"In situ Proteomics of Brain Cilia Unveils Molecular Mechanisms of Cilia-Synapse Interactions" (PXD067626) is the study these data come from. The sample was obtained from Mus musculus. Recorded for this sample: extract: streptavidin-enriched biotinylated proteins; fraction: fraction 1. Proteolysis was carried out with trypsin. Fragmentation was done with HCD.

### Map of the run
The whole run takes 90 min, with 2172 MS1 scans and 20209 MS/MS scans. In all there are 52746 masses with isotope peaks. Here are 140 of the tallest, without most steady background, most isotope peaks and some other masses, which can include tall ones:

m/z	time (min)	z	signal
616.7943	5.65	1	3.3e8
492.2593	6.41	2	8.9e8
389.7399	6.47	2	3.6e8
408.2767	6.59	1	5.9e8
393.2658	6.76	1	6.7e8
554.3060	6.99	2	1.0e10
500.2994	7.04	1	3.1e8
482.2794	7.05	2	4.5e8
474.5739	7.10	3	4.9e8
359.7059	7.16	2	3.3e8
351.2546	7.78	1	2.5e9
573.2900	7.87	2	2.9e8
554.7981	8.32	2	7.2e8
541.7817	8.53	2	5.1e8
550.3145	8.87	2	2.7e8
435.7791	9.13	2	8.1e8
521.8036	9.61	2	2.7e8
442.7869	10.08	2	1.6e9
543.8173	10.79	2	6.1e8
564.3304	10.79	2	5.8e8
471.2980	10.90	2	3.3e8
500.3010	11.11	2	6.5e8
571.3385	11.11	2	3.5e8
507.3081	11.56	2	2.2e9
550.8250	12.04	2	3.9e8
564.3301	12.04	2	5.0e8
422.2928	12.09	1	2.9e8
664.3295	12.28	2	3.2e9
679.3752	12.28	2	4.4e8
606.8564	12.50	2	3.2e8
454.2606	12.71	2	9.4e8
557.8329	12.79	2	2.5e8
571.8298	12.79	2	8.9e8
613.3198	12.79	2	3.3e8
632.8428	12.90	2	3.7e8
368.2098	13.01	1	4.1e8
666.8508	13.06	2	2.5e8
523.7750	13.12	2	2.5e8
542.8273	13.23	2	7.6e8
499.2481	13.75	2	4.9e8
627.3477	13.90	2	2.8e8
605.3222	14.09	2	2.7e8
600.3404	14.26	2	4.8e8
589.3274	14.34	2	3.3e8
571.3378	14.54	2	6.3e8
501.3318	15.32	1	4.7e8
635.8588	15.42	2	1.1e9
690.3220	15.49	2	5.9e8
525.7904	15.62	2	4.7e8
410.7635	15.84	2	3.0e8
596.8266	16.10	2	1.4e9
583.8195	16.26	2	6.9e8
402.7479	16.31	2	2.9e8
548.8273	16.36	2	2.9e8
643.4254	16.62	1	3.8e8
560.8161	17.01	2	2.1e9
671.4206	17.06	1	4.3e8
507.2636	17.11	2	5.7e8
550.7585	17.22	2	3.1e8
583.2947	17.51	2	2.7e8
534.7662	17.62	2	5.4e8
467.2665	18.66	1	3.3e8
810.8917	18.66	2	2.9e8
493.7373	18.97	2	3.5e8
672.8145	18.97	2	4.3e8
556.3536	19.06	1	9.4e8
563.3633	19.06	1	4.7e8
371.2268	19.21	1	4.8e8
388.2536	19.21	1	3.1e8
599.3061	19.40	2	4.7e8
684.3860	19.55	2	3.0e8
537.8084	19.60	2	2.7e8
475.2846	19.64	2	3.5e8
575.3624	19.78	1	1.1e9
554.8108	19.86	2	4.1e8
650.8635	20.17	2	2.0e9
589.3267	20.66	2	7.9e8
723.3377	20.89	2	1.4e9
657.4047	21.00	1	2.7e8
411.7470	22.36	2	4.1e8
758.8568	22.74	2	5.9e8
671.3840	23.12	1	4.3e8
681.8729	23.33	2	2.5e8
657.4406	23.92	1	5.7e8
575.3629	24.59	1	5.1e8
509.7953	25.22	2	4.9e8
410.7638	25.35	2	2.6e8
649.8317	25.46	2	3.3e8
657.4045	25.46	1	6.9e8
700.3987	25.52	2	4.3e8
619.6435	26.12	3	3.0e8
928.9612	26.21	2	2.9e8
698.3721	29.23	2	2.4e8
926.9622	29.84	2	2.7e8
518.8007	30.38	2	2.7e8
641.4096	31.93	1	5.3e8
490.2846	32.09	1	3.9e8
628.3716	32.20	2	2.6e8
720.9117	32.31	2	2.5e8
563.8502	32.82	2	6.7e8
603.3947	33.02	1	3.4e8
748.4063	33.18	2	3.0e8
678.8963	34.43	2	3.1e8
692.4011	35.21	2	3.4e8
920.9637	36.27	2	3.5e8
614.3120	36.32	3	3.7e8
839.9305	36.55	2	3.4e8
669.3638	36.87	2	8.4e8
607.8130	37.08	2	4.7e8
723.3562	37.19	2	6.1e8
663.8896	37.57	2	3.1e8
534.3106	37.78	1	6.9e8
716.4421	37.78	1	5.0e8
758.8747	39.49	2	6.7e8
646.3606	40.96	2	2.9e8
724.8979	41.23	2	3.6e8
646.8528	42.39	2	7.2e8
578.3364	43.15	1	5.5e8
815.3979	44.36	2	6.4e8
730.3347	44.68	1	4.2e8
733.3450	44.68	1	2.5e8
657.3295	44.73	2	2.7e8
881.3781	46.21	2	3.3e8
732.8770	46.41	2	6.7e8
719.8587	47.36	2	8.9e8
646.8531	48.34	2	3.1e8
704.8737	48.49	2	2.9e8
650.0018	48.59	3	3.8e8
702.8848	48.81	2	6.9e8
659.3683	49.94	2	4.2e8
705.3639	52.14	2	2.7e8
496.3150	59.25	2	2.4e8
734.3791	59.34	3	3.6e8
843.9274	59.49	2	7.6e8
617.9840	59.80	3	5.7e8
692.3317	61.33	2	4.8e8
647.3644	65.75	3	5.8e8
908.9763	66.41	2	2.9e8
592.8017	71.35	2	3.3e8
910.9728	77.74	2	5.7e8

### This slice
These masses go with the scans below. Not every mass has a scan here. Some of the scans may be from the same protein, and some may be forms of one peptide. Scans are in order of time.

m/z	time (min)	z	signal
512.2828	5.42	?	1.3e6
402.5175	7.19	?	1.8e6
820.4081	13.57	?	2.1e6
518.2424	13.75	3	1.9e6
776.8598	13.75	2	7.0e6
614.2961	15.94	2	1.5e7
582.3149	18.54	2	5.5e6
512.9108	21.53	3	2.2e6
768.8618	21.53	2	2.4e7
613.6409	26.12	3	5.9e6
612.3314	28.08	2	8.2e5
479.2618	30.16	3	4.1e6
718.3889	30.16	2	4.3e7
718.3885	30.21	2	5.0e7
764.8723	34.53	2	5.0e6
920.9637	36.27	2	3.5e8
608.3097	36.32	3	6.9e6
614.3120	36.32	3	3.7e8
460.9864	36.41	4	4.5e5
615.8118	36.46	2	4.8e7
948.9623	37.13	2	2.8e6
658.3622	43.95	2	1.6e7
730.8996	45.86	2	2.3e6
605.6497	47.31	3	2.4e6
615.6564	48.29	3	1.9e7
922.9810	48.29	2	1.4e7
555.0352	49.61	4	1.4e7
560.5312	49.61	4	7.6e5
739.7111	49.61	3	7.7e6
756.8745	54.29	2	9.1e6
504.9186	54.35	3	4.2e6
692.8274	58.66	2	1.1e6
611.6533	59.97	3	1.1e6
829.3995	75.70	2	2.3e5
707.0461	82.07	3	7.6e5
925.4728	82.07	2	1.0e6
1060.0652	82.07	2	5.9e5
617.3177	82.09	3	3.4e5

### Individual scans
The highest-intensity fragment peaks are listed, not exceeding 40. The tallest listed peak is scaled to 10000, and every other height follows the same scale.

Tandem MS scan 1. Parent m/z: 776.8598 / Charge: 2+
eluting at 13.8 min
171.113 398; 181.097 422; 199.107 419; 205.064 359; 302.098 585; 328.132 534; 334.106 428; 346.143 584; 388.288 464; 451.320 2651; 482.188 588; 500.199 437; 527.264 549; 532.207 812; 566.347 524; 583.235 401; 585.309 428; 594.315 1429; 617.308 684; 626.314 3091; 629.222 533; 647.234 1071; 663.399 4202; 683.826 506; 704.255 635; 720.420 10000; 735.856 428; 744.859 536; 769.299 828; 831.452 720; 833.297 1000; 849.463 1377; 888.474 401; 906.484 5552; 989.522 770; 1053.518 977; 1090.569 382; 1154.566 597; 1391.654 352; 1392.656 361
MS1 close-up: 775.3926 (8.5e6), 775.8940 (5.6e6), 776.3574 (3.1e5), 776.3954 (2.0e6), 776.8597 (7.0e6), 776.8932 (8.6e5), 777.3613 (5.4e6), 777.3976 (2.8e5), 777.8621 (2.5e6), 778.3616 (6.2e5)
Peaks accounted for: [(171.113, "internal-PT-CO"), (181.097, "internal-PT-H2O"), (199.107, "internal-PT"), (205.064, "internal-M(+15.99)G"), (302.098, "b3"), (328.132, "internal-PTM(+15.99)-H2O"), (334.106, "internal-M(+15.99)GE"), (346.143, "internal-PTM(+15.99)"), (451.320, "y1"), (482.188, "b5-H2O"), (500.199, "b5"), (527.264, "y7(2+)"), (532.207, "internal-PTM(+15.99)GE"), (566.347, "y2"), (583.235, "b6-CH4SO"), (594.315, "y9-CH4SO(2+)"), (617.308, "y9-H2O(2+)"), (626.314, "y9(2+)"), (629.222, "b6-H2O"), (647.234, "b6"), (663.399, "y3"), (683.826, "y10(2+)"), (704.255, "b7"), (720.420, "y4"), (744.859, "p-CH4SO(2+)"), (769.299, "b8-CH4SO"), (831.452, "y5-H2O"), (833.297, "b8"), (849.463, "y5"), (888.474, "y6-H2O"), (906.484, "y6"), (989.522, "y7-CH4SO"), (1053.518, "y7"), (1090.569, "y8-CH4SO"), (1154.566, "y8")]
Proposed peptide: ADDPTM(+15.99)GEGPDK(+304.21) (secure)
Source protein: Syntaxin-binding protein 1 (Stxbp1, O08599)

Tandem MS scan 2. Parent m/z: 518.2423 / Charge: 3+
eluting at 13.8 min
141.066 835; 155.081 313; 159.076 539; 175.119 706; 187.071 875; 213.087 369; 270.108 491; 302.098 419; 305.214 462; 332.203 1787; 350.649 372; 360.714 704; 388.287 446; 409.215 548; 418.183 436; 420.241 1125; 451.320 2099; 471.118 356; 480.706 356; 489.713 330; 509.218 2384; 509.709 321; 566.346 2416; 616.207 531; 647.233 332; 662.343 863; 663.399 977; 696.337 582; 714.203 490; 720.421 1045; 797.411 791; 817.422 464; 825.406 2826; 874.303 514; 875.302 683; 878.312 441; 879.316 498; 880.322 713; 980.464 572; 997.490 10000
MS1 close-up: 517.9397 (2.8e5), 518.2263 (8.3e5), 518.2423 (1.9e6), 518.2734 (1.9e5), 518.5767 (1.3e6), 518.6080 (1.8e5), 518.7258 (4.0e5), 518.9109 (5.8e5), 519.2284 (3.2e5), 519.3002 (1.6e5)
Same neutral mass as scan 1, in a different charge state and at about the same time. The peaks in common include that scan's b3, b6, y1, y2, y3 and y4.
Peaks accounted for: [(159.076, "a2"), (187.071, "b2"), (270.108, "internal-GPD"), (302.098, "b3"), (305.214, "intact tag"), (332.203, "y3(2+)"), (360.714, "y4(2+)"), (451.320, "y1"), (566.346, "y2"), (647.233, "b6"), (663.399, "y3"), (720.421, "y4")]
Proposed peptide: ADDPTM(+15.99)GEGPDK(+304.21) (secure)
Source protein: Syntaxin-binding protein 1 (Stxbp1, O08599)

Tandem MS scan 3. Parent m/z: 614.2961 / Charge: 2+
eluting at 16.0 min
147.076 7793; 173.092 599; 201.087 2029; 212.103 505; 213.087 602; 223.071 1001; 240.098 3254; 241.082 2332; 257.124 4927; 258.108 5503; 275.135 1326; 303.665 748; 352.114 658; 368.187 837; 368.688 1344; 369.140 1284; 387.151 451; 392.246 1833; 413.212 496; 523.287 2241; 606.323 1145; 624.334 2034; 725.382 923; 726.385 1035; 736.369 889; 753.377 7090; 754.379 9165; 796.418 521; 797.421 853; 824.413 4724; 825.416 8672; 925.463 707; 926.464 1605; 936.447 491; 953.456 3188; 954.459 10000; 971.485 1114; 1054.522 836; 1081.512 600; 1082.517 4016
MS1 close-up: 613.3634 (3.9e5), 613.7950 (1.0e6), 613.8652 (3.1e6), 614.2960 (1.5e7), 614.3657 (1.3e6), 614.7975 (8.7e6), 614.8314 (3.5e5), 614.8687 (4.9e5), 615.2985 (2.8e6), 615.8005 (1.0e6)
Peaks accounted for: [(147.076, "y1"), (257.124, "y2-H2O"), (258.108, "y2-NH3"), (275.135, "y2"), (387.151, "y3-NH3"), (392.246, "b1"), (523.287, "b2"), (606.323, "b3-H2O"), (624.334, "b3"), (725.382, "a4"), (753.377, "b4"), (796.418, "a5"), (824.413, "b5"), (925.463, "a6"), (953.456, "b6"), (1081.512, "b7")]
Proposed peptide: (+304.21)-SMTEAEQQ (secure)
Source protein: Creatine kinase B-type (Ckb, Q04447)

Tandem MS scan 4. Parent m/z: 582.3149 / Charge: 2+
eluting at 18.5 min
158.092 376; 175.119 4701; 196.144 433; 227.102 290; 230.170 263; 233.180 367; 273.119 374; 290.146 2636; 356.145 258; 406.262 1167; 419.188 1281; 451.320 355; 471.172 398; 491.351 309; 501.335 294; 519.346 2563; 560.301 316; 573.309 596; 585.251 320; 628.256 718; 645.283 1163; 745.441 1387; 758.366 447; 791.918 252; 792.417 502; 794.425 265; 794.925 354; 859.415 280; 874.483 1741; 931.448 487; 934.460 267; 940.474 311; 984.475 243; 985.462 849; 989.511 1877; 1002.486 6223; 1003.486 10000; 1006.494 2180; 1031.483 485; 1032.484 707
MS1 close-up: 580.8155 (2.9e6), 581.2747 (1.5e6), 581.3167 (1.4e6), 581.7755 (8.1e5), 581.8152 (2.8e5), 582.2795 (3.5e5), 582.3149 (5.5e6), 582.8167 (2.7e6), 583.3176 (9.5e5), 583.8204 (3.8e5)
Peaks accounted for: no assignments
Proposed peptide: no reliable match

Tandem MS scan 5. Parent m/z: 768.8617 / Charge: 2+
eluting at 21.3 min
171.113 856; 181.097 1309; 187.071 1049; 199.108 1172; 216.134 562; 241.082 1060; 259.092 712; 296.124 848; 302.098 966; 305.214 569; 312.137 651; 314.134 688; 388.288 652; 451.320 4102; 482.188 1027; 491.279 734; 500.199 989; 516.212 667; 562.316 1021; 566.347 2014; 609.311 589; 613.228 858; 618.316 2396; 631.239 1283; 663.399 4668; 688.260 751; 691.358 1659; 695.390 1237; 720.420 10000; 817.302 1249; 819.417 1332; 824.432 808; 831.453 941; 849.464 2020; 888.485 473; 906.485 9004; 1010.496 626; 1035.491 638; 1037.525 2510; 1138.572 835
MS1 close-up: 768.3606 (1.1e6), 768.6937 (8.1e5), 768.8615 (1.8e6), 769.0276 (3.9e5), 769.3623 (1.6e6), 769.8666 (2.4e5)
Relative to scan 1, the neutral mass is about 16.00 Da lighter. Shared peaks include scan 1's b3, b5, y1, y2, y3, y4, y5 and y6. Shifted by that mass: scan 1's b6 to 631.239, b7 to 688.260, b8 to 817.302, y7 to 1037.525, y8 to 1138.572.
Peaks accounted for: [(171.113, "internal-PT-CO"), (181.097, "internal-PT-H2O"), (187.071, "b2"), (199.108, "internal-PT"), (296.124, "internal-DPT-H2O"), (302.098, "b3"), (305.214, "intact tag"), (314.134, "internal-DPT"), (451.320, "y1"), (482.188, "b5-H2O"), (500.199, "b5"), (516.212, "internal-PTMGE"), (566.347, "y2"), (609.311, "y9-H2O(2+)"), (613.228, "b6-H2O"), (618.316, "y9(2+)"), (631.239, "b6"), (663.399, "y3"), (688.260, "b7"), (720.420, "y4"), (817.302, "b8"), (831.453, "y5-H2O"), (849.464, "y5"), (906.485, "y6"), (1037.525, "y7"), (1138.572, "y8")]
Proposed peptide: ADDPTMGEGPDK(+304.21) (secure)
Source protein: Syntaxin-binding protein 1 (Stxbp1, O08599)

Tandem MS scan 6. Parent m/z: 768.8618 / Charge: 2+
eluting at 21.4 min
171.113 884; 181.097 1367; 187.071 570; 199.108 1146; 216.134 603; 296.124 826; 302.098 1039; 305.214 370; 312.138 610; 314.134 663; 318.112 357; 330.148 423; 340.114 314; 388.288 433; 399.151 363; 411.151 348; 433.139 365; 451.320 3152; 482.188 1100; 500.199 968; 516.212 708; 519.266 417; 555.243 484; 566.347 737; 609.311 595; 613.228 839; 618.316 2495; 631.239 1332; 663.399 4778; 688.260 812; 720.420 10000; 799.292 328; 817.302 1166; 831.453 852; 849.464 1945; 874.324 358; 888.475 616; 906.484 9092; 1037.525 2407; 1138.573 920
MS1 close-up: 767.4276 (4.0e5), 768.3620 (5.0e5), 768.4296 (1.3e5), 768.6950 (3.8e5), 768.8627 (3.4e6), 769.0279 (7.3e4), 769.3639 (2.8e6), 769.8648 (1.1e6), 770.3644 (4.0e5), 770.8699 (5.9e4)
The same precursor as scan 5 and at about the same time. The peaks in common include that scan's y2, y3, y4, y5, y6, y7, y8 and y9(2+).
Peaks accounted for: [(171.113, "internal-PT-CO"), (181.097, "internal-PT-H2O"), (187.071, "b2"), (199.108, "internal-PT"), (296.124, "internal-DPT-H2O"), (302.098, "b3"), (305.214, "intact tag"), (312.138, "internal-PTM-H2O"), (314.134, "internal-DPT"), (318.112, "internal-MGE"), (330.148, "internal-PTM"), (399.151, "b4"), (451.320, "y1"), (482.188, "b5-H2O"), (500.199, "b5"), (516.212, "internal-PTMGE"), (519.266, "y7(2+)"), (566.347, "y2"), (609.311, "y9-H2O(2+)"), (613.228, "b6-H2O"), (618.316, "y9(2+)"), (631.239, "b6"), (663.399, "y3"), (688.260, "b7"), (720.420, "y4"), (799.292, "b8-H2O"), (817.302, "b8"), (831.453, "y5-H2O"), (849.464, "y5"), (874.324, "b9"), (888.475, "y6-H2O"), (906.484, "y6"), (1037.525, "y7"), (1138.573, "y8")]
Proposed peptide: ADDPTMGEGPDK(+304.21) (secure)
Source protein: Syntaxin-binding protein 1 (Stxbp1, O08599)

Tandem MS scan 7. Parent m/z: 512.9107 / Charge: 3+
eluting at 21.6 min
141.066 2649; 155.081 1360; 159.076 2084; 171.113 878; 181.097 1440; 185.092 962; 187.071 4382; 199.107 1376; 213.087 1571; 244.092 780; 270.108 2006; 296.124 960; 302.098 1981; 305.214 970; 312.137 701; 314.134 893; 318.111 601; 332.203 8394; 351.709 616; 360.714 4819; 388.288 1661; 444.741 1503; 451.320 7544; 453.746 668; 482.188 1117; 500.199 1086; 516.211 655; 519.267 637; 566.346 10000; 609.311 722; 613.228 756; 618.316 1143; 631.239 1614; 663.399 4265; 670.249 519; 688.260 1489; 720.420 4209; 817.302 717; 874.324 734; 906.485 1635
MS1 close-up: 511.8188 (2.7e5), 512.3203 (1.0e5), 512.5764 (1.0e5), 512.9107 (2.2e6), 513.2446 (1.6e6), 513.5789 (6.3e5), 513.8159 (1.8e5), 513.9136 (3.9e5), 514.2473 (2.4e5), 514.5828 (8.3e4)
The same neutral mass as scan 6, in a different charge state and at about the same time. The peaks in common include scan 6's b9, y1, y2, y3, y4, y6, y7(2+) and y9(2+).
Peaks accounted for: [(155.081, "internal-GP"), (159.076, "a2"), (171.113, "internal-PT-CO"), (181.097, "internal-PT-H2O"), (185.092, "internal-DP-CO"), (187.071, "b2"), (199.107, "internal-PT"), (213.087, "internal-DP"), (244.092, "internal-GEG"), (270.108, "internal-GPD"), (296.124, "internal-DPT-H2O"), (302.098, "b3"), (305.214, "intact tag"), (314.134, "internal-DPT"), (318.111, "internal-MGE"), (332.203, "y3(2+)"), (351.709, "y4-H2O(2+)"), (360.714, "y4(2+)"), (444.741, "y6-H2O(2+)"), (451.320, "y1"), (453.746, "y6(2+)"), (482.188, "b5-H2O"), (500.199, "b5"), (516.211, "internal-PTMGE"), (519.267, "y7(2+)"), (566.346, "y2"), (609.311, "y9-H2O(2+)"), (613.228, "b6-H2O"), (618.316, "y9(2+)"), (631.239, "b6"), (663.399, "y3"), (670.249, "b7-H2O"), (688.260, "b7"), (720.420, "y4"), (817.302, "b8"), (874.324, "b9"), (906.485, "y6")]
Proposed peptide: ADDPTMGEGPDK(+304.21) (secure)
Source protein: Syntaxin-binding protein 1 (Stxbp1, O08599)

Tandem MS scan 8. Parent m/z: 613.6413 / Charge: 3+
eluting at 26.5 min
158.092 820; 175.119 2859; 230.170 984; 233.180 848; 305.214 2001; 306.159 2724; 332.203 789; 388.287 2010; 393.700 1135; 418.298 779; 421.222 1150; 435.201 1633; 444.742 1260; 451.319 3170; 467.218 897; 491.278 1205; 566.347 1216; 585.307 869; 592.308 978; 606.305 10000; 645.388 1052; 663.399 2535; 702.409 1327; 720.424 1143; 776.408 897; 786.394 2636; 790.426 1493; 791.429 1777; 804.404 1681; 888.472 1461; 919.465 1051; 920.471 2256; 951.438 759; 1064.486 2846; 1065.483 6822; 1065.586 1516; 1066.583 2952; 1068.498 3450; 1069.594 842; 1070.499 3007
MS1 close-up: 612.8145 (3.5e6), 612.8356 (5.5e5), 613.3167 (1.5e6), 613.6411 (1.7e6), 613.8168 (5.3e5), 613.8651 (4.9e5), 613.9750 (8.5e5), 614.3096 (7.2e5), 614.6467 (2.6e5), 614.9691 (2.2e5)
Peaks accounted for: no assignments
Proposed peptide: unassigned

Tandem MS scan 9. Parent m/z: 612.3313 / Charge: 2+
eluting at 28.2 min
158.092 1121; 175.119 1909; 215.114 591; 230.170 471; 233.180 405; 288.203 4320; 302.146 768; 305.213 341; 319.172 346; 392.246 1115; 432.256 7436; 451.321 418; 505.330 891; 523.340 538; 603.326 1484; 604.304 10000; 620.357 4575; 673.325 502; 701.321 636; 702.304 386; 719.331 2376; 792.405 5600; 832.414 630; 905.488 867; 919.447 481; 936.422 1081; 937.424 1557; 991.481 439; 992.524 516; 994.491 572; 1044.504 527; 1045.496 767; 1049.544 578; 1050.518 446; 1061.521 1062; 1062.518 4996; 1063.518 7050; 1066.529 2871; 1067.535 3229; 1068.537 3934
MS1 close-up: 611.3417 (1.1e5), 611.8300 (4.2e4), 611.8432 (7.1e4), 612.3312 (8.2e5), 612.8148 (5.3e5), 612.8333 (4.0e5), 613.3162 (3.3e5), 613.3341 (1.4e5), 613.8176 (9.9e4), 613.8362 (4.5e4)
Peaks accounted for: [(158.092, "y1-NH3"), (175.119, "y1"), (215.114, "y2-NH3"), (302.146, "y3-NH3"), (305.213, "intact tag"), (319.172, "y3"), (392.246, "b1"), (432.256, "y4"), (505.330, "b2"), (603.326, "p-H2O(2+)"), (604.304, "y6"), (620.357, "b3"), (701.321, "y7-H2O"), (702.304, "y7-NH3"), (719.331, "y7"), (792.405, "b5"), (832.414, "y8"), (905.488, "b6"), (992.524, "b7"), (1049.544, "b8")]
Proposed peptide: (+304.21)-SLDGDLSGR (secure)
Source protein: Creatine kinase B-type (Ckb, Q04447)

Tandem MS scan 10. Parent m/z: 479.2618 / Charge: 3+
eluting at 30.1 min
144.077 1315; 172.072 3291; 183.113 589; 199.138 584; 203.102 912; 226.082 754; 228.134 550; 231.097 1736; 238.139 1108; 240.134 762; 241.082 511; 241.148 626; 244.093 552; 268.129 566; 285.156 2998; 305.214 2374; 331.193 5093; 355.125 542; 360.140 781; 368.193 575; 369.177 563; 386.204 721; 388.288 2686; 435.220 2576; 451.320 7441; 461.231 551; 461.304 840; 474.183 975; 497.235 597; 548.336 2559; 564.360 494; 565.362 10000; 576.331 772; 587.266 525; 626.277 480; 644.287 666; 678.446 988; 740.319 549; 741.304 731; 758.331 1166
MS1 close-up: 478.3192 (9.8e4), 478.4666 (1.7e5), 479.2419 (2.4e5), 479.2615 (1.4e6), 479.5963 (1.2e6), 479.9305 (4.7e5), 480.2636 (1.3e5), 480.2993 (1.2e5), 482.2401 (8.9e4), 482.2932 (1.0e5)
Peaks accounted for: [(144.077, "a2"), (172.072, "b2"), (203.102, "internal-TE-CO"), (226.082, "internal-EN-H2O"), (228.134, "internal-NL"), (231.097, "internal-TE"), (244.093, "internal-EN"), (268.129, "b3-NH3"), (285.156, "b3"), (305.214, "intact tag"), (360.140, "internal-TEE"), (368.193, "b4-H2O"), (369.177, "b4-NH3"), (386.204, "b4"), (451.320, "y1"), (474.183, "internal-TEEN"), (497.235, "b5-H2O"), (548.336, "y2-NH3"), (565.362, "y2"), (626.277, "b6-H2O"), (644.287, "b6"), (678.446, "y3"), (740.319, "b7-H2O"), (741.304, "b7-NH3"), (758.331, "b7")]
Proposed peptide: NGITEENLNK(+304.21) (secure)
Source protein: Syntaxin-binding protein 1 (Stxbp1, O08599)

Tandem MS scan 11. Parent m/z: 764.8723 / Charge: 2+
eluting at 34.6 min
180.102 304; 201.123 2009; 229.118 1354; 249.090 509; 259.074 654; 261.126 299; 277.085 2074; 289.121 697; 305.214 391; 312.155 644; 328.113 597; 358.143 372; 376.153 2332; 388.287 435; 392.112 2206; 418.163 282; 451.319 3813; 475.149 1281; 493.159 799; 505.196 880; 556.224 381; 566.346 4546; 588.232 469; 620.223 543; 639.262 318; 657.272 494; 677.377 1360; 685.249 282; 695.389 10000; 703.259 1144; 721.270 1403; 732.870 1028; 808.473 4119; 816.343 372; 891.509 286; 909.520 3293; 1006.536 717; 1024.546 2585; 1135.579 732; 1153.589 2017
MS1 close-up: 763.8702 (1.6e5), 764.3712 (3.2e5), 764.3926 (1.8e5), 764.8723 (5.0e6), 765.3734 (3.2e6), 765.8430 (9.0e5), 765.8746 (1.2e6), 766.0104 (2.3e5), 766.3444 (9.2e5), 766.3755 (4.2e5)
Peaks accounted for: [(201.123, "a2"), (229.118, "b2"), (249.090, "internal-M(+15.99)E-CO"), (259.074, "internal-M(+15.99)E-H2O"), (261.126, "internal-IM(+15.99)"), (277.085, "internal-M(+15.99)E"), (305.214, "intact tag"), (312.155, "b3-CH4SO"), (358.143, "b3-H2O"), (376.153, "b3"), (392.112, "internal-M(+15.99)ED"), (451.319, "y1"), (493.159, "internal-M(+15.99)EDT"), (505.196, "b4"), (556.224, "b5-CH4SO"), (566.346, "y2"), (620.223, "b5"), (657.272, "b6-CH4SO"), (677.377, "y3-H2O"), (695.389, "y3"), (703.259, "b6-H2O"), (721.270, "b6"), (732.870, "p-CH4SO(2+)"), (808.473, "y4"), (816.343, "b7-H2O"), (891.509, "y5-H2O"), (909.520, "y5"), (1006.536, "y6-H2O"), (1024.546, "y6"), (1135.579, "y7-H2O"), (1153.589, "y7")]
Proposed peptide: DIM(+15.99)EDTIEDK(+304.21) (secure)
Source protein: Syntaxin-binding protein 1 (Stxbp1, O08599)

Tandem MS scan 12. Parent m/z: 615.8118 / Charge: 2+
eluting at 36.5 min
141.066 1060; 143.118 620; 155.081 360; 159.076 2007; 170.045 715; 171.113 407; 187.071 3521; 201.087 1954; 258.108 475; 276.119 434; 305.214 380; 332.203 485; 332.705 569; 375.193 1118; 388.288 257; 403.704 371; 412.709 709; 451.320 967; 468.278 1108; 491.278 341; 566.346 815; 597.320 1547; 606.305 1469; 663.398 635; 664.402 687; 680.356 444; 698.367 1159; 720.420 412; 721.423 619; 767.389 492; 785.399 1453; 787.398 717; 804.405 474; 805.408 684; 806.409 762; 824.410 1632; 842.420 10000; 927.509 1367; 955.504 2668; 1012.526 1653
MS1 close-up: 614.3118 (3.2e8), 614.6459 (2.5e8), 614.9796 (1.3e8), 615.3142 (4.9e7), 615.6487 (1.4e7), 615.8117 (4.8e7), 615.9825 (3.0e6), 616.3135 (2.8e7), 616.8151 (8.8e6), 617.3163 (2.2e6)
Peaks accounted for: [(143.118, "internal-GI-CO"), (159.076, "internal-GE-CO"), (171.113, "internal-GI"), (187.071, "internal-GE"), (201.087, "y2-H2O"), (258.108, "y3-H2O"), (276.119, "y3"), (305.214, "intact tag"), (468.278, "b1"), (597.320, "b2"), (680.356, "b3-H2O"), (698.367, "b3"), (767.389, "b4-H2O"), (785.399, "b4"), (824.410, "b5-H2O"), (842.420, "b5"), (927.509, "a6"), (955.504, "b6"), (1012.526, "b7")]
Proposed peptide: (+304.21)-YETSGIGEA (secure)
Source protein: Syntaxin-binding protein 1 (Stxbp1, O08599)

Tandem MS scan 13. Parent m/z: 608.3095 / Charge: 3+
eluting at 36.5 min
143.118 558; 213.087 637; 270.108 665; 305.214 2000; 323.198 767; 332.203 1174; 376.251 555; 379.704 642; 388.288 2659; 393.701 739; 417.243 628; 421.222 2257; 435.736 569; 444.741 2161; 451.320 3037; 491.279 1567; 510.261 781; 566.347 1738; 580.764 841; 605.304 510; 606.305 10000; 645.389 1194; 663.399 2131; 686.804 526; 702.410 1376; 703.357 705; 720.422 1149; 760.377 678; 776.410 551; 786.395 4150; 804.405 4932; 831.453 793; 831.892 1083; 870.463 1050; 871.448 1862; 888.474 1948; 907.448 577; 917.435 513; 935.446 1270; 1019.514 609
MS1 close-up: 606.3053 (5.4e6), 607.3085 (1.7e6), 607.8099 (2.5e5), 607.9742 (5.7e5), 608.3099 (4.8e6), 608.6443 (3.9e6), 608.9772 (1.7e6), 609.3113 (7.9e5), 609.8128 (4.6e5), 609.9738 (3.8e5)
Relative to scan 7, the neutral mass is about 286.20 Da heavier. The peaks in common include that scan's y1, y2, y3, y3(2+) and y4.
Peaks accounted for: [(213.087, "internal-DP"), (270.108, "internal-GPD"), (305.214, "intact tag"), (323.198, "y3-H2O(2+)"), (332.203, "y3(2+)"), (376.251, "b1"), (435.736, "y6-H2O(2+)"), (444.741, "y6(2+)"), (451.320, "y1"), (491.279, "b2"), (510.261, "y7(2+)"), (566.347, "y2"), (606.305, "b3"), (645.389, "y3-H2O"), (663.399, "y3"), (702.410, "y4-H2O"), (703.357, "b4"), (720.422, "y4"), (776.410, "a5"), (786.395, "b5-H2O"), (804.405, "b5"), (831.453, "y5"), (870.463, "y6-H2O"), (871.448, "y6-NH3"), (888.474, "y6"), (907.448, "a6"), (917.435, "b6-H2O"), (935.446, "b6"), (1019.514, "y7")]
Proposed peptide: (+304.21)-ADDPTMGE(-18.01)GPDK(+304.21) (probable)
Source protein: Syntaxin-binding protein 1 (Stxbp1, O08599)

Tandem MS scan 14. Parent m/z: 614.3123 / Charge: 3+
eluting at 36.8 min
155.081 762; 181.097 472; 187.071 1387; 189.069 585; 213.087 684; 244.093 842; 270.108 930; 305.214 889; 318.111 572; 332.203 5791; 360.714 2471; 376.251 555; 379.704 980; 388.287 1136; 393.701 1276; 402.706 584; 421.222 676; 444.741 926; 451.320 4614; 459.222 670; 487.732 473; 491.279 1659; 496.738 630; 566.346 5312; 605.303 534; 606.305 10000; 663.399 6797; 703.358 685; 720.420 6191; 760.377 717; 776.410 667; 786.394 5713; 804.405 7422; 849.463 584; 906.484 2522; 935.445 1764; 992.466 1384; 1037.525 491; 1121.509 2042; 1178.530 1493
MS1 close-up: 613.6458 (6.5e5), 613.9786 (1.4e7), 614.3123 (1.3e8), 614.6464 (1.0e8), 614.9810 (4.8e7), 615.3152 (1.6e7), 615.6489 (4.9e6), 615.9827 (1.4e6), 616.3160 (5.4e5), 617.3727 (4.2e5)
Compared with scan 7, this peptide measures about 304.20 Da heavier. Shared peaks include that scan's y1, y2, y3, y3(2+), y4, y4(2+) and y6. Shifted by that mass: that scan's b2 to 491.279, b3 to 606.305, b5 to 804.405, b6 to 935.445, b7 to 992.466.
Peaks accounted for: [(155.081, "internal-GP"), (187.071, "internal-GE"), (189.069, "internal-MG"), (213.087, "internal-DP"), (244.093, "internal-GEG"), (270.108, "internal-GPD"), (305.214, "intact tag"), (318.111, "internal-MGE"), (332.203, "y3(2+)"), (360.714, "y4(2+)"), (376.251, "b1"), (444.741, "y6-H2O(2+)"), (451.320, "y1"), (491.279, "b2"), (566.346, "y2"), (606.305, "b3"), (663.399, "y3"), (703.358, "b4"), (720.420, "y4"), (776.410, "a5"), (786.394, "b5-H2O"), (804.405, "b5"), (849.463, "y5"), (906.484, "y6"), (935.445, "b6"), (992.466, "b7"), (1037.525, "y7"), (1121.509, "b8"), (1178.530, "b9")]
Proposed peptide: (+304.21)-ADDPTMGEGPDK(+304.21) (secure)
Source protein: Syntaxin-binding protein 1 (Stxbp1, O08599)

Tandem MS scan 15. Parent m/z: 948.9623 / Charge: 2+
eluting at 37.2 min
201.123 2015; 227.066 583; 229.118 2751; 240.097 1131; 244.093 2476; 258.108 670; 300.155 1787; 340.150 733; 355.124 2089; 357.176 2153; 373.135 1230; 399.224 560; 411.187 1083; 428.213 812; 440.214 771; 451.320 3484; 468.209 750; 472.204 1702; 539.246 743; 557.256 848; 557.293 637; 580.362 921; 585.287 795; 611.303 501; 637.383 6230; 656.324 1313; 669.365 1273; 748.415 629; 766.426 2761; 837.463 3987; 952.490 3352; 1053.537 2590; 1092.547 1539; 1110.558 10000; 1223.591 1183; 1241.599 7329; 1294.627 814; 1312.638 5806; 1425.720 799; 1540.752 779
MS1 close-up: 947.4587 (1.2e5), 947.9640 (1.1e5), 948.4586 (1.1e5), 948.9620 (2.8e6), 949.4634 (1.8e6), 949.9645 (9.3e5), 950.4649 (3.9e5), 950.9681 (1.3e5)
Peaks accounted for: [(201.123, "a2"), (229.118, "b2"), (240.097, "internal-EQ-H2O"), (244.093, "internal-QD"), (258.108, "internal-EQ"), (300.155, "internal-DLA"), (340.150, "b3-NH3"), (355.124, "internal-EQD-H2O"), (357.176, "b3"), (373.135, "internal-EQD"), (428.213, "internal-QDLA"), (451.320, "y1"), (472.204, "b4"), (557.293, "a5"), (580.362, "y2"), (585.287, "b5"), (637.383, "y3"), (656.324, "b6"), (748.415, "y4-H2O"), (766.426, "y4"), (837.463, "y5"), (952.490, "y6"), (1053.537, "y7"), (1092.547, "y8-H2O"), (1110.558, "y8"), (1223.591, "y9-H2O"), (1241.599, "y9"), (1294.627, "y10-H2O"), (1312.638, "y10"), (1425.720, "y11"), (1540.752, "y12")]
Proposed peptide: VEQDLAMGTDAEGEK(+304.21) (secure)
Source protein: Syntaxin-binding protein 1 (Stxbp1, O08599)

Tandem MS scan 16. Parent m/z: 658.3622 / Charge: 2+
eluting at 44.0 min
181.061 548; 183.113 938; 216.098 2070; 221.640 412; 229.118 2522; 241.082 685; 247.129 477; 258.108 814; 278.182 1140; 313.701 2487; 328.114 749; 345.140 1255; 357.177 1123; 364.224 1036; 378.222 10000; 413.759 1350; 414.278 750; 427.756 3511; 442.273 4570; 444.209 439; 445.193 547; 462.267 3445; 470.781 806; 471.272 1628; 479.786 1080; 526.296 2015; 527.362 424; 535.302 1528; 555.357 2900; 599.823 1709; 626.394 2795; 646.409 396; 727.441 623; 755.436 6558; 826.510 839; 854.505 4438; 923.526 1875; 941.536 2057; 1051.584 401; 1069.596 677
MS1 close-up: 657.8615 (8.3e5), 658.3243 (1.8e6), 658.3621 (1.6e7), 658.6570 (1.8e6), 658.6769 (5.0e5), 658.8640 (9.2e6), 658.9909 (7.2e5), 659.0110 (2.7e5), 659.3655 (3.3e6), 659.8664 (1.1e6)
Peaks accounted for: [(216.098, "internal-SQ"), (229.118, "y2-H2O"), (247.129, "y2"), (258.108, "internal-QE"), (345.140, "internal-SQE"), (357.177, "y3-H2O"), (378.222, "b4(2+)"), (414.278, "a1"), (427.756, "b5(2+)"), (442.273, "b1"), (444.209, "y4-H2O"), (445.193, "y4-NH3"), (462.267, "b6-H2O(2+)"), (471.272, "b6(2+)"), (526.296, "b7-H2O(2+)"), (527.362, "a2"), (535.302, "b7(2+)"), (555.357, "b2"), (599.823, "b8(2+)"), (626.394, "b3"), (727.441, "a4"), (755.436, "b4"), (826.510, "a5"), (854.505, "b5"), (923.526, "b6-H2O"), (941.536, "b6"), (1051.584, "b7-H2O"), (1069.596, "b7")]
Proposed peptide: (+304.21)-HIAEVSQEV (secure)
Source protein: Syntaxin-binding protein 1 (Stxbp1, O08599)

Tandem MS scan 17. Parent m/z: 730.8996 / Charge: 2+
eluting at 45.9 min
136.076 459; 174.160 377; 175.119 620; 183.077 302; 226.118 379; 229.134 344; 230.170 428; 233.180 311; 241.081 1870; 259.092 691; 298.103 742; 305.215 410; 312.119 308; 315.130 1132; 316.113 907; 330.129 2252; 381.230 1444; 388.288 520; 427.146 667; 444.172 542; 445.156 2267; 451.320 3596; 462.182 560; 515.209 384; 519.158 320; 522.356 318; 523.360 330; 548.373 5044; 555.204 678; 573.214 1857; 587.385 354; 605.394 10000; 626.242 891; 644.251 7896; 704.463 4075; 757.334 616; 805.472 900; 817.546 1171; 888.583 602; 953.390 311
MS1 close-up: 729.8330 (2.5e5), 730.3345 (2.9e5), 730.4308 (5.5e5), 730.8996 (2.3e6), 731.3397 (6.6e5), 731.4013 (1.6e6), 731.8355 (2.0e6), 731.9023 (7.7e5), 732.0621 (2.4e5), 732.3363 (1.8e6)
Peaks accounted for: [(241.081, "b2-H2O"), (259.092, "b2"), (298.103, "internal-EAD-H2O"), (305.215, "intact tag"), (312.119, "b3-H2O"), (315.130, "internal-ADQ"), (316.113, "internal-EAD"), (330.129, "b3"), (427.146, "b4-H2O"), (444.172, "internal-EADQ"), (445.156, "b4"), (451.320, "y1"), (548.373, "y2"), (555.204, "b5-H2O"), (573.214, "b5"), (587.385, "y3-H2O"), (605.394, "y3"), (626.242, "b6-H2O"), (644.251, "b6"), (704.463, "y4"), (757.334, "b7"), (817.546, "y5"), (888.583, "y6")]
Proposed peptide: (+42.01)-SEADQALVGPK(+304.21) (secure)
Source protein: General transcription factor 3C polypeptide 4 (Gtf3c4, Q8BMQ2)

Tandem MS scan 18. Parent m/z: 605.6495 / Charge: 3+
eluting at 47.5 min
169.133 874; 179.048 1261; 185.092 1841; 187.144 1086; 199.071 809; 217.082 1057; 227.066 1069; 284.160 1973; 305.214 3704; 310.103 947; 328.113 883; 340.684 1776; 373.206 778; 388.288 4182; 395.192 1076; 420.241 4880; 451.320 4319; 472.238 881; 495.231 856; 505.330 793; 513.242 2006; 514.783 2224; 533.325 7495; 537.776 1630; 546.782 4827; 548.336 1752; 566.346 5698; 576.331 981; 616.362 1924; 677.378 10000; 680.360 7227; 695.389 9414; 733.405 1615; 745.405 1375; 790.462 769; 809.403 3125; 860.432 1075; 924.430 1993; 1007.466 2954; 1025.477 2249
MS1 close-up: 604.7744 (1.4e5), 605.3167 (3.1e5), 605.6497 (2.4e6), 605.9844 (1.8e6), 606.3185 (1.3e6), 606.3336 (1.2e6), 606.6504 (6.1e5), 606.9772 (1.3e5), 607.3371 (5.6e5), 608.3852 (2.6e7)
Peaks accounted for: [(199.071, "internal-E(-18.01)D-CO"), (217.082, "internal-DT"), (227.066, "internal-E(-18.01)D"), (305.214, "intact tag"), (420.241, "b1"), (451.320, "y1"), (505.330, "a2"), (533.325, "b2"), (548.336, "y2-H2O"), (566.346, "y2"), (616.362, "b3-CH4SO"), (677.378, "y3"), (680.360, "b3"), (745.405, "b4-CH4SO"), (790.462, "y4"), (809.403, "b4"), (860.432, "b5-CH4SO"), (924.430, "b5"), (1007.466, "b6-H2O"), (1025.477, "b6")]
Proposed peptide: (+304.21)-DIM(+15.99)EDTIE(-18.01)DK(+304.21) (uncertain)
Source protein: Syntaxin-binding protein 1 (Stxbp1, O08599), if the peptide is right

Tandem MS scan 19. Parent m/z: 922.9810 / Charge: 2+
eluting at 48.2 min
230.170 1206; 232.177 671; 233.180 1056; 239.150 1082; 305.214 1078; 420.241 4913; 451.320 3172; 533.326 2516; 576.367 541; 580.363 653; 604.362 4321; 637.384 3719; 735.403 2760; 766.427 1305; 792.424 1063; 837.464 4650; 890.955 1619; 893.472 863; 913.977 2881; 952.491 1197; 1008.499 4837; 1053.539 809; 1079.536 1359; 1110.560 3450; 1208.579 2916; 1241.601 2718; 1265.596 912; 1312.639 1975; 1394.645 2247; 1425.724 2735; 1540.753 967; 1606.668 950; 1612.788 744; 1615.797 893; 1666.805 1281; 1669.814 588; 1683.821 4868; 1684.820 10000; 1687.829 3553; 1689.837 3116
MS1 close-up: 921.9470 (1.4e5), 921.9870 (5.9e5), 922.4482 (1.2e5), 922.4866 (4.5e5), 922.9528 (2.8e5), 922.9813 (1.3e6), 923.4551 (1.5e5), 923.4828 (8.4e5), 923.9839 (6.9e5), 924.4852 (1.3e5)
Against scan 15, this peptide measures about 51.96 Da lighter. The peaks in common include scan 15's y4, y5, y6, y7, y8, y9, y10 and y11. Shifted by that mass: scan 15's b4 to 420.241 (b1 here), b5 to 533.326 (b2 here), b6 to 604.362 (b3 here).
Peaks accounted for: [(305.214, "intact tag"), (420.241, "b1"), (451.320, "y1"), (533.326, "b2"), (576.367, "a3"), (580.363, "y2"), (604.362, "b3"), (637.384, "y3"), (735.403, "b4"), (766.427, "y4"), (792.424, "b5"), (837.464, "y5"), (893.472, "b6"), (913.977, "p-H2O(2+)"), (952.491, "y6"), (1008.499, "b7"), (1053.539, "y7"), (1079.536, "b8"), (1110.560, "y8"), (1208.579, "b9"), (1241.601, "y9"), (1265.596, "b10"), (1312.639, "y10"), (1394.645, "b11"), (1425.724, "y11")]
Proposed peptide: (+304.21)-DLAMGTDAEGEK(+304.21) (secure)
Source protein: Syntaxin-binding protein 1 (Stxbp1, O08599)

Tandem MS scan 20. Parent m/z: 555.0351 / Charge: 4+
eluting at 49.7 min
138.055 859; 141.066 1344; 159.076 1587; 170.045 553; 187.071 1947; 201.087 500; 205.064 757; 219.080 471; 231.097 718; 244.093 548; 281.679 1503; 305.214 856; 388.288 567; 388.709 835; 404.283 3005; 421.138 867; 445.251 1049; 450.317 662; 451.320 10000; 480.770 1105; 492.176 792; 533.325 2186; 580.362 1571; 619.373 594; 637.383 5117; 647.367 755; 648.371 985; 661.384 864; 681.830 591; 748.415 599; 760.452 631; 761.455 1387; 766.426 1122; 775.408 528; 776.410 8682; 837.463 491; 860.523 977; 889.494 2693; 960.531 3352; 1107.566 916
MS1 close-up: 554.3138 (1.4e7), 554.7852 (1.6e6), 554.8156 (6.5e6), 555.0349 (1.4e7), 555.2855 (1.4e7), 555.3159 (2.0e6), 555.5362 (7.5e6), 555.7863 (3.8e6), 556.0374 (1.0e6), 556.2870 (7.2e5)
Compared with scan 15, the neutral mass is about 320.20 Da heavier. The peaks in common include scan 15's y1, y2, y3, y4 and y5.
Peaks accounted for: [(141.066, "internal-GT-H2O"), (159.076, "internal-GT"), (187.071, "internal-DA"), (201.087, "internal-AE"), (205.064, "internal-M(+15.99)G"), (219.080, "internal-AM(+15.99)"), (244.093, "internal-QD"), (281.679, "y2-H2O(2+)"), (305.214, "intact tag"), (404.283, "b1"), (421.138, "internal-M(+15.99)GTD"), (451.320, "y1"), (533.325, "b2"), (580.362, "y2"), (619.373, "y3-H2O"), (637.383, "y3"), (661.384, "b3"), (748.415, "y4-H2O"), (766.426, "y4"), (776.410, "b4"), (837.463, "y5"), (889.494, "b5"), (960.531, "b6"), (1107.566, "b7")]
Proposed peptide: (+304.21)-VEQDLAM(+15.99)GTDAEGEK(+304.21) (secure)
Source protein: Syntaxin-binding protein 1 (Stxbp1, O08599)

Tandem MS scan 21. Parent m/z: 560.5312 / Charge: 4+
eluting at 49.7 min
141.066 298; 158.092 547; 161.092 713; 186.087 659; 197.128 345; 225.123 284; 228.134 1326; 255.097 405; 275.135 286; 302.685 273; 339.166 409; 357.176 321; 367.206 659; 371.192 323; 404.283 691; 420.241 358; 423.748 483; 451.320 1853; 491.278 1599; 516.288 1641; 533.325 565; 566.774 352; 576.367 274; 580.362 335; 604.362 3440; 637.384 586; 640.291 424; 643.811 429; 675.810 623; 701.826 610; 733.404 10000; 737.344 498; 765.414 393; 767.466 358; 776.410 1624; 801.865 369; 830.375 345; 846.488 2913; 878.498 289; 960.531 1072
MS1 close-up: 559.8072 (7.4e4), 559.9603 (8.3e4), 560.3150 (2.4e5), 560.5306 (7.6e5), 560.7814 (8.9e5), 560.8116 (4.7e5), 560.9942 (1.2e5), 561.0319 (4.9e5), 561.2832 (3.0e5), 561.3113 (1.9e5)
Relative to scan 20, the neutral mass is about 21.98 Da heavier. The peaks in common include that scan's b1, b2, b4, b6, y1, y2 and y3.
Peaks accounted for: [(357.176, "internal-QDL"), (404.283, "b1"), (451.320, "y1"), (533.325, "b2"), (566.774, "y8(2+)"), (580.362, "y2"), (637.384, "y3"), (640.291, "y9(2+)"), (643.811, "y10-CH4SO(2+)"), (675.810, "y10(2+)"), (776.410, "b4"), (960.531, "b6")]
Proposed peptide: (+304.21)-VEQDLAM(+15.99)GTDAEGEK(+304.21), carrying a sodium ion in place of a proton (+21.982 Da) at an undetermined site (probable)
Source protein: Syntaxin-binding protein 1 (Stxbp1, O08599)

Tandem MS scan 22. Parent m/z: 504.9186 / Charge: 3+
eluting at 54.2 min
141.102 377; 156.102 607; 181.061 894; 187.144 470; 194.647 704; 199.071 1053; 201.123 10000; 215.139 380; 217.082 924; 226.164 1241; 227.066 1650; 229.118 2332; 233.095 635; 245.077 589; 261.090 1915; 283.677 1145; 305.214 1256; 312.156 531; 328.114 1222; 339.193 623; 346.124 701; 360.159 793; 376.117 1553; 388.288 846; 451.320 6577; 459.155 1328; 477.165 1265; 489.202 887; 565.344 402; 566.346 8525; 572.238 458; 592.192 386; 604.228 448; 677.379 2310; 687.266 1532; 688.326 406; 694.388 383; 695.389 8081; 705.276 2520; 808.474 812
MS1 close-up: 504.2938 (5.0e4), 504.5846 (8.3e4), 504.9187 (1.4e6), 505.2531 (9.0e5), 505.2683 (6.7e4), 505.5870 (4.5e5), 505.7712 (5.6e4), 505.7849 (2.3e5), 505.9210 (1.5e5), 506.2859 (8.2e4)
Relative to scan 11, the neutral mass is about 16.00 Da lighter. Recurring here: scan 11's b2, y1, y2, y3 and y4. Shifted by that mass: that scan's b3 to 360.159, b4 to 489.202, b5 to 604.228, b6 to 705.276.
Peaks accounted for: [(187.144, "internal-TI-CO"), (199.071, "internal-DT-H2O"), (201.123, "a2"), (215.139, "internal-TI"), (217.082, "internal-DT"), (226.164, "y1(2+)"), (227.066, "internal-ED-H2O"), (229.118, "b2"), (233.095, "internal-ME-CO"), (245.077, "internal-ED"), (261.090, "internal-ME"), (283.677, "y2(2+)"), (305.214, "intact tag"), (328.114, "internal-EDT-H2O"), (339.193, "y3-H2O(2+)"), (346.124, "internal-EDT"), (360.159, "b3"), (376.117, "internal-MED"), (451.320, "y1"), (477.165, "internal-MEDT"), (489.202, "b4"), (566.346, "y2"), (604.228, "b5"), (677.379, "y3-H2O"), (687.266, "b6-H2O"), (695.389, "y3"), (705.276, "b6"), (808.474, "y4")]
Proposed peptide: DIMEDTIEDK(+304.21) (secure)
Source protein: Syntaxin-binding protein 1 (Stxbp1, O08599)

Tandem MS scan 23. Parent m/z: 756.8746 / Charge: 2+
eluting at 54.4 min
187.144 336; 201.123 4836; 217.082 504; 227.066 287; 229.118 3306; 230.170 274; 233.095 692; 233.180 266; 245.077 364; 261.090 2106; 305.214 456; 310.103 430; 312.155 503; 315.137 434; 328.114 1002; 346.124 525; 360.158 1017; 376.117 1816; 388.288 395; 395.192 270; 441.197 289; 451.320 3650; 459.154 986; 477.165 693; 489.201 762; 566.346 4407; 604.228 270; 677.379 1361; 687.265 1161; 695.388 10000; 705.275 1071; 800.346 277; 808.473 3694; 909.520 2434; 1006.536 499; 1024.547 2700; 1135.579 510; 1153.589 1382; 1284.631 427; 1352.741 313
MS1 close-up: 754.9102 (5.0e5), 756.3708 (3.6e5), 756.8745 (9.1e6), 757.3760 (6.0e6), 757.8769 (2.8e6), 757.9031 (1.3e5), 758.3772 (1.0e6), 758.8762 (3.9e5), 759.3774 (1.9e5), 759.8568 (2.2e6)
The same neutral mass as scan 22, in a different charge state and at about the same time. Shared peaks include that scan's b3, b4, b5, b6, y1, y2, y3 and y4.
Peaks accounted for: [(201.123, "a2"), (217.082, "internal-DT"), (227.066, "internal-ED-H2O"), (229.118, "b2"), (233.095, "internal-ME-CO"), (245.077, "internal-ED"), (261.090, "internal-ME"), (305.214, "intact tag"), (328.114, "internal-EDT-H2O"), (346.124, "internal-EDT"), (360.158, "b3"), (376.117, "internal-MED"), (451.320, "y1"), (477.165, "internal-MEDT"), (489.201, "b4"), (566.346, "y2"), (604.228, "b5"), (677.379, "y3-H2O"), (687.265, "b6-H2O"), (695.388, "y3"), (705.275, "b6"), (800.346, "b7-H2O"), (808.473, "y4"), (909.520, "y5"), (1006.536, "y6-H2O"), (1024.547, "y6"), (1135.579, "y7-H2O"), (1153.589, "y7"), (1284.631, "y8")]
Proposed peptide: DIMEDTIEDK(+304.21) (secure)
Source protein: Syntaxin-binding protein 1 (Stxbp1, O08599)

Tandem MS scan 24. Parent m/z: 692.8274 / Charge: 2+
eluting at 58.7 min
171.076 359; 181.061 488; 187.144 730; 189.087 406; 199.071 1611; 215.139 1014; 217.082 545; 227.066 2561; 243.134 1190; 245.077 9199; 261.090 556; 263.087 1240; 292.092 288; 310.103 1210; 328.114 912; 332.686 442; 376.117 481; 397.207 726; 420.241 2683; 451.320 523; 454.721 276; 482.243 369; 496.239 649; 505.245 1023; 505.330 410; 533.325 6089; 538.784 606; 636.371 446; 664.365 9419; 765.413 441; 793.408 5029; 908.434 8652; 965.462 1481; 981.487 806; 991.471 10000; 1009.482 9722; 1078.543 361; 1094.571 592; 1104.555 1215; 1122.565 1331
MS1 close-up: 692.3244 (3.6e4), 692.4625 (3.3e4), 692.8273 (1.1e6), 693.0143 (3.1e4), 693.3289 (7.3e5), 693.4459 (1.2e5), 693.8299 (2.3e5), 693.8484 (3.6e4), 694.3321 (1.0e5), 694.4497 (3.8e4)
Peaks accounted for: [(187.144, "internal-TI-CO"), (189.087, "internal-DT-CO"), (199.071, "internal-DT-H2O"), (215.139, "internal-TI"), (217.082, "internal-DT"), (243.134, "internal-IE"), (245.077, "y2-H2O"), (261.090, "internal-ME"), (263.087, "y2"), (376.117, "internal-MED"), (420.241, "b1"), (505.330, "a2"), (533.325, "b2"), (636.371, "a3"), (664.365, "b3"), (765.413, "a4"), (793.408, "b4"), (908.434, "b5"), (981.487, "a6"), (991.471, "b6-H2O"), (1009.482, "b6"), (1094.571, "a7"), (1104.555, "b7-H2O"), (1122.565, "b7")]
Proposed peptide: (+304.21)-DIMEDTIED (secure)
Source protein: Syntaxin-binding protein 1 (Stxbp1, O08599)

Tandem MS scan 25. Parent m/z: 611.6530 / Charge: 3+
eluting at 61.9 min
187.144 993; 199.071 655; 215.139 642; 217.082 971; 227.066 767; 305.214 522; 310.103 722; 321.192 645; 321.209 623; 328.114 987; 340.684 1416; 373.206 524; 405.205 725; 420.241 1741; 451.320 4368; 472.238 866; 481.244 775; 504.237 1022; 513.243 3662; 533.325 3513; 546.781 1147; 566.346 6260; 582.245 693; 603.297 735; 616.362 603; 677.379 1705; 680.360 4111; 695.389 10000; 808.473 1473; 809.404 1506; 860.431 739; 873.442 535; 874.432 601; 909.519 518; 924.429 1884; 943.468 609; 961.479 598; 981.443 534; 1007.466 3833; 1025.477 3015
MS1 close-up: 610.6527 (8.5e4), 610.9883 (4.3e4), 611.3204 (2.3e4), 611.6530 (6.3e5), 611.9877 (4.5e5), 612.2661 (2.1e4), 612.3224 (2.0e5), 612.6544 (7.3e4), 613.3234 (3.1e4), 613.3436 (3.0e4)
Against scan 11, the neutral mass is about 304.21 Da heavier. The peaks in common include that scan's y1, y2, y3, y4 and y5. Moved by the same mass: that scan's b2 to 533.325, b3 to 680.360, b4 to 809.404, b5 to 924.429, b6 to 1025.477.
Peaks accounted for: [(187.144, "internal-TI-CO"), (199.071, "internal-DT-H2O"), (215.139, "internal-TI"), (217.082, "internal-DT"), (305.214, "intact tag"), (420.241, "b1"), (451.320, "y1"), (533.325, "b2"), (566.346, "y2"), (616.362, "b3-CH4SO"), (677.379, "y3-H2O"), (680.360, "b3"), (695.389, "y3"), (808.473, "y4"), (809.404, "b4"), (860.431, "b5-CH4SO"), (909.519, "y5"), (924.429, "b5"), (961.479, "b6-CH4SO"), (1007.466, "b6-H2O"), (1025.477, "b6")]
Proposed peptide: (+304.21)-DIM(+15.99)EDTIEDK(+304.21) (secure)
Source protein: Syntaxin-binding protein 1 (Stxbp1, O08599)

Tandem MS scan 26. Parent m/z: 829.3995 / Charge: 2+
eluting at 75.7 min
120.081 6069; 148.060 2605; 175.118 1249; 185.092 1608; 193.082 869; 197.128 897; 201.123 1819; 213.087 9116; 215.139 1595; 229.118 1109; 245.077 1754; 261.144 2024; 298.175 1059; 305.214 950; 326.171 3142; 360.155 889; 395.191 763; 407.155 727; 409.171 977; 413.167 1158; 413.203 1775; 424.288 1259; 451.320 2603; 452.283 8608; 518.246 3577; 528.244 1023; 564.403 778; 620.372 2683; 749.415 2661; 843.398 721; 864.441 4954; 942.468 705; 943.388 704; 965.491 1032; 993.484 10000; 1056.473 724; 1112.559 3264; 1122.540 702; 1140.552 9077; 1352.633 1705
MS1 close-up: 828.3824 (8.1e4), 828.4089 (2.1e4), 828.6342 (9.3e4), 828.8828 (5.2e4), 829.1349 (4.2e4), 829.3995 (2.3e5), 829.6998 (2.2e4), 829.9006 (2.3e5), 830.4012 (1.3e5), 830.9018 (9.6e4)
Peaks accounted for: [(120.081, "Imm-F"), (185.092, "internal-PD-CO"), (193.082, "y2"), (201.123, "internal-LS"), (213.087, "internal-PD"), (229.118, "internal-DL"), (245.077, "internal-ED"), (305.214, "intact tag"), (326.171, "internal-PDL"), (360.155, "internal-FPD"), (413.167, "internal-PAED"), (413.203, "internal-PDLS"), (424.288, "a1"), (452.283, "b1"), (518.246, "y5"), (620.372, "b3"), (749.415, "b4"), (864.441, "b5"), (965.491, "a6"), (993.484, "b6"), (1112.559, "a7"), (1122.540, "b7-H2O"), (1140.552, "b7"), (1352.633, "b9")]
Proposed peptide: (+304.21)-FPAEDEFPDLSS (secure)
Source protein: Creatine kinase B-type (Ckb, Q04447)

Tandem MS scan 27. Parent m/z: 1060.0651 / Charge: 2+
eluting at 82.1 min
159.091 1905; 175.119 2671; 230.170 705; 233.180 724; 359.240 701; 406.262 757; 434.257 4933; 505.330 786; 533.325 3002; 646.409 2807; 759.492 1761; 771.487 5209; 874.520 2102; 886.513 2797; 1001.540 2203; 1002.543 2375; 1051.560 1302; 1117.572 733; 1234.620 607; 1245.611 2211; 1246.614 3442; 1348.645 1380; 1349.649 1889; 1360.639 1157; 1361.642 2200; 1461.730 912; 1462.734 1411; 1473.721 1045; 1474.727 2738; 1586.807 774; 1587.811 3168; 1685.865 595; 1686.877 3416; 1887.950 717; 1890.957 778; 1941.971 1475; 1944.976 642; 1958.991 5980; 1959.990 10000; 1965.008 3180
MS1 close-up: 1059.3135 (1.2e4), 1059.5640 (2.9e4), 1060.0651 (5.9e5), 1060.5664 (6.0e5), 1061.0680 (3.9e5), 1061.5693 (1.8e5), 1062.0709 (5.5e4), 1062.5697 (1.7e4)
Peaks accounted for: [(159.091, "Imm-W"), (175.119, "y1"), (359.240, "y3"), (406.262, "a1"), (434.257, "b1"), (505.330, "a2"), (533.325, "b2"), (646.409, "b3"), (759.492, "b4"), (771.487, "y6"), (874.520, "b5"), (886.513, "y7"), (1001.540, "y8"), (1002.543, "y8+i"), (1051.560, "p-NH3(2+)"), (1245.611, "y10"), (1348.645, "b9"), (1349.649, "b9+i"), (1360.639, "y11"), (1461.730, "b10"), (1462.734, "b10+i"), (1473.721, "y12"), (1586.807, "y13"), (1685.865, "y14")]
Proposed peptide: (+304.21)-EVLLDEDDDLWIALR (secure)
Source protein: Syntaxin-binding protein 1 (Stxbp1, O08599)

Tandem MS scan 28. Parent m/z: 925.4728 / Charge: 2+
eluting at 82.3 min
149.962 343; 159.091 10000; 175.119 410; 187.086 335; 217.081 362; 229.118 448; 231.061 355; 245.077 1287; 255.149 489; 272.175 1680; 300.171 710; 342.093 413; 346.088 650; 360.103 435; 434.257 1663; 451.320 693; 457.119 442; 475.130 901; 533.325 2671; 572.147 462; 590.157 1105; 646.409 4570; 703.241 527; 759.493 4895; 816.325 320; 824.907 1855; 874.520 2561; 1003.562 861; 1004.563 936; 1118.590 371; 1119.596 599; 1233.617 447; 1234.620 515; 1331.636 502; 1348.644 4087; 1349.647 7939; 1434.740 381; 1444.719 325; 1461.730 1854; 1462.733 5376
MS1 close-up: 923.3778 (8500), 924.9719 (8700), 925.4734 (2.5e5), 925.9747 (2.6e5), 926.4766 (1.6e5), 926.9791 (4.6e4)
Against scan 27, the neutral mass is about 269.18 Da lighter. The two peak together, so the shorter may have broken off the longer in the ion source. Recurring here: that scan's b1, b2, b3, b4, b5, b9 and b10.
Peaks accounted for: [(159.091, "Imm-W"), (217.081, "internal-DE-CO"), (229.118, "internal-LD"), (231.061, "internal-DD"), (245.077, "internal-DE"), (272.175, "internal-LW-CO"), (300.171, "internal-LW"), (342.093, "internal-DED-H2O"), (346.088, "internal-DDD"), (360.103, "internal-DED"), (434.257, "b1"), (475.130, "internal-DEDD"), (533.325, "b2"), (646.409, "b3"), (759.493, "b4"), (874.520, "b5"), (1003.562, "b6"), (1004.563, "b6+i"), (1118.590, "b7"), (1233.617, "b8"), (1234.620, "b8+i"), (1348.644, "b9"), (1461.730, "b10")]
Proposed peptide: (+304.21)-EVLLDEDDDLWIA (secure)
Source protein: Syntaxin-binding protein 1 (Stxbp1, O08599)

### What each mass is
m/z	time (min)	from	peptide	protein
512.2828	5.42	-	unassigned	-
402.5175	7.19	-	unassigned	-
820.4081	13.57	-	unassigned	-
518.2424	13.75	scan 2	ADDPTM(+15.99)GEGPDK(+304.21)	Stxbp1
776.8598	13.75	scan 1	ADDPTM(+15.99)GEGPDK(+304.21)	Stxbp1
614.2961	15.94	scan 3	(+304.21)-SMTEAEQQ	Ckb
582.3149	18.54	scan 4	unassigned	-
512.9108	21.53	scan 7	ADDPTMGEGPDK(+304.21)	Stxbp1
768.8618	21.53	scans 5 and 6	ADDPTMGEGPDK(+304.21)	Stxbp1
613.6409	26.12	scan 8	unassigned	-
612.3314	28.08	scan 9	(+304.21)-SLDGDLSGR	Ckb
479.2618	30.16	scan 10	NGITEENLNK(+304.21)	Stxbp1
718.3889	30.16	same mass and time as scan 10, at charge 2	NGITEENLNK(+304.21)	Stxbp1
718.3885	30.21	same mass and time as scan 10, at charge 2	NGITEENLNK(+304.21)	Stxbp1
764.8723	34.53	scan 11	DIM(+15.99)EDTIEDK(+304.21)	Stxbp1
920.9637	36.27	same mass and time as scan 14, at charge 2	(+304.21)-ADDPTMGEGPDK(+304.21)	Stxbp1
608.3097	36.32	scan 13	(+304.21)-ADDPTMGE(-18.01)GPDK(+304.21)	Stxbp1
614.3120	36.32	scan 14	(+304.21)-ADDPTMGEGPDK(+304.21)	Stxbp1
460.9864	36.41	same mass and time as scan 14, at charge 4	(+304.21)-ADDPTMGEGPDK(+304.21)	Stxbp1
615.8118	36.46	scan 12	(+304.21)-YETSGIGEA	Stxbp1
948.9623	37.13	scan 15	VEQDLAMGTDAEGEK(+304.21)	Stxbp1
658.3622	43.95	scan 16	(+304.21)-HIAEVSQEV	Stxbp1
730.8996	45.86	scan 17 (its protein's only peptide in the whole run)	(+42.01)-SEADQALVGPK(+304.21)	Gtf3c4 (rests on one peptide)
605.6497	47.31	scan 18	(+304.21)-DIM(+15.99)EDTIE(-18.01)DK(+304.21) (only a guess)	Stxbp1, if the peptide is right
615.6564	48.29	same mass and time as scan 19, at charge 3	(+304.21)-DLAMGTDAEGEK(+304.21)	Stxbp1
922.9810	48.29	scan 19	(+304.21)-DLAMGTDAEGEK(+304.21)	Stxbp1
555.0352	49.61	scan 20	(+304.21)-VEQDLAM(+15.99)GTDAEGEK(+304.21)	Stxbp1
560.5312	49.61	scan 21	(+304.21)-VEQDLAM(+15.99)GTDAEGEK(+304.21), carrying a sodium ion in place of a proton (+21.982 Da) at an undetermined site	Stxbp1
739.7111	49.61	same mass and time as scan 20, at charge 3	(+304.21)-VEQDLAM(+15.99)GTDAEGEK(+304.21)	Stxbp1
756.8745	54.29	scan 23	DIMEDTIEDK(+304.21)	Stxbp1
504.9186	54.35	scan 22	DIMEDTIEDK(+304.21)	Stxbp1
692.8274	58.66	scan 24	(+304.21)-DIMEDTIED	Stxbp1
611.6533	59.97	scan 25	(+304.21)-DIM(+15.99)EDTIEDK(+304.21)	Stxbp1
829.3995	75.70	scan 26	(+304.21)-FPAEDEFPDLSS	Ckb
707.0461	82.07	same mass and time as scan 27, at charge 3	(+304.21)-EVLLDEDDDLWIALR	Stxbp1
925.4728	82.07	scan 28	(+304.21)-EVLLDEDDDLWIA	Stxbp1
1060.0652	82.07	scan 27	(+304.21)-EVLLDEDDDLWIALR	Stxbp1
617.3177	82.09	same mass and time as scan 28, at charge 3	(+304.21)-EVLLDEDDDLWIA	Stxbp1

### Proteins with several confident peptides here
- Scans 1, 2, 5, 6, 7, 10, 11, 12, 13, 14, 15, 16, 19, 20, 21, 22, 23, 24, 25, 27 and 28: 10 peptides of Syntaxin-binding protein 1 (Stxbp1, O08599). These scans cover residues 214-225, 266-274, 278-292, 295-303, 368-382, 416-425 and 484-493 of its 594 residues. Scan 18 may belong here too.
- Scans 3, 9 and 26: 3 peptides of Creatine kinase B-type (Ckb, Q04447). These scans cover residues 14-25, 164-172 and 178-185 of its 381 residues.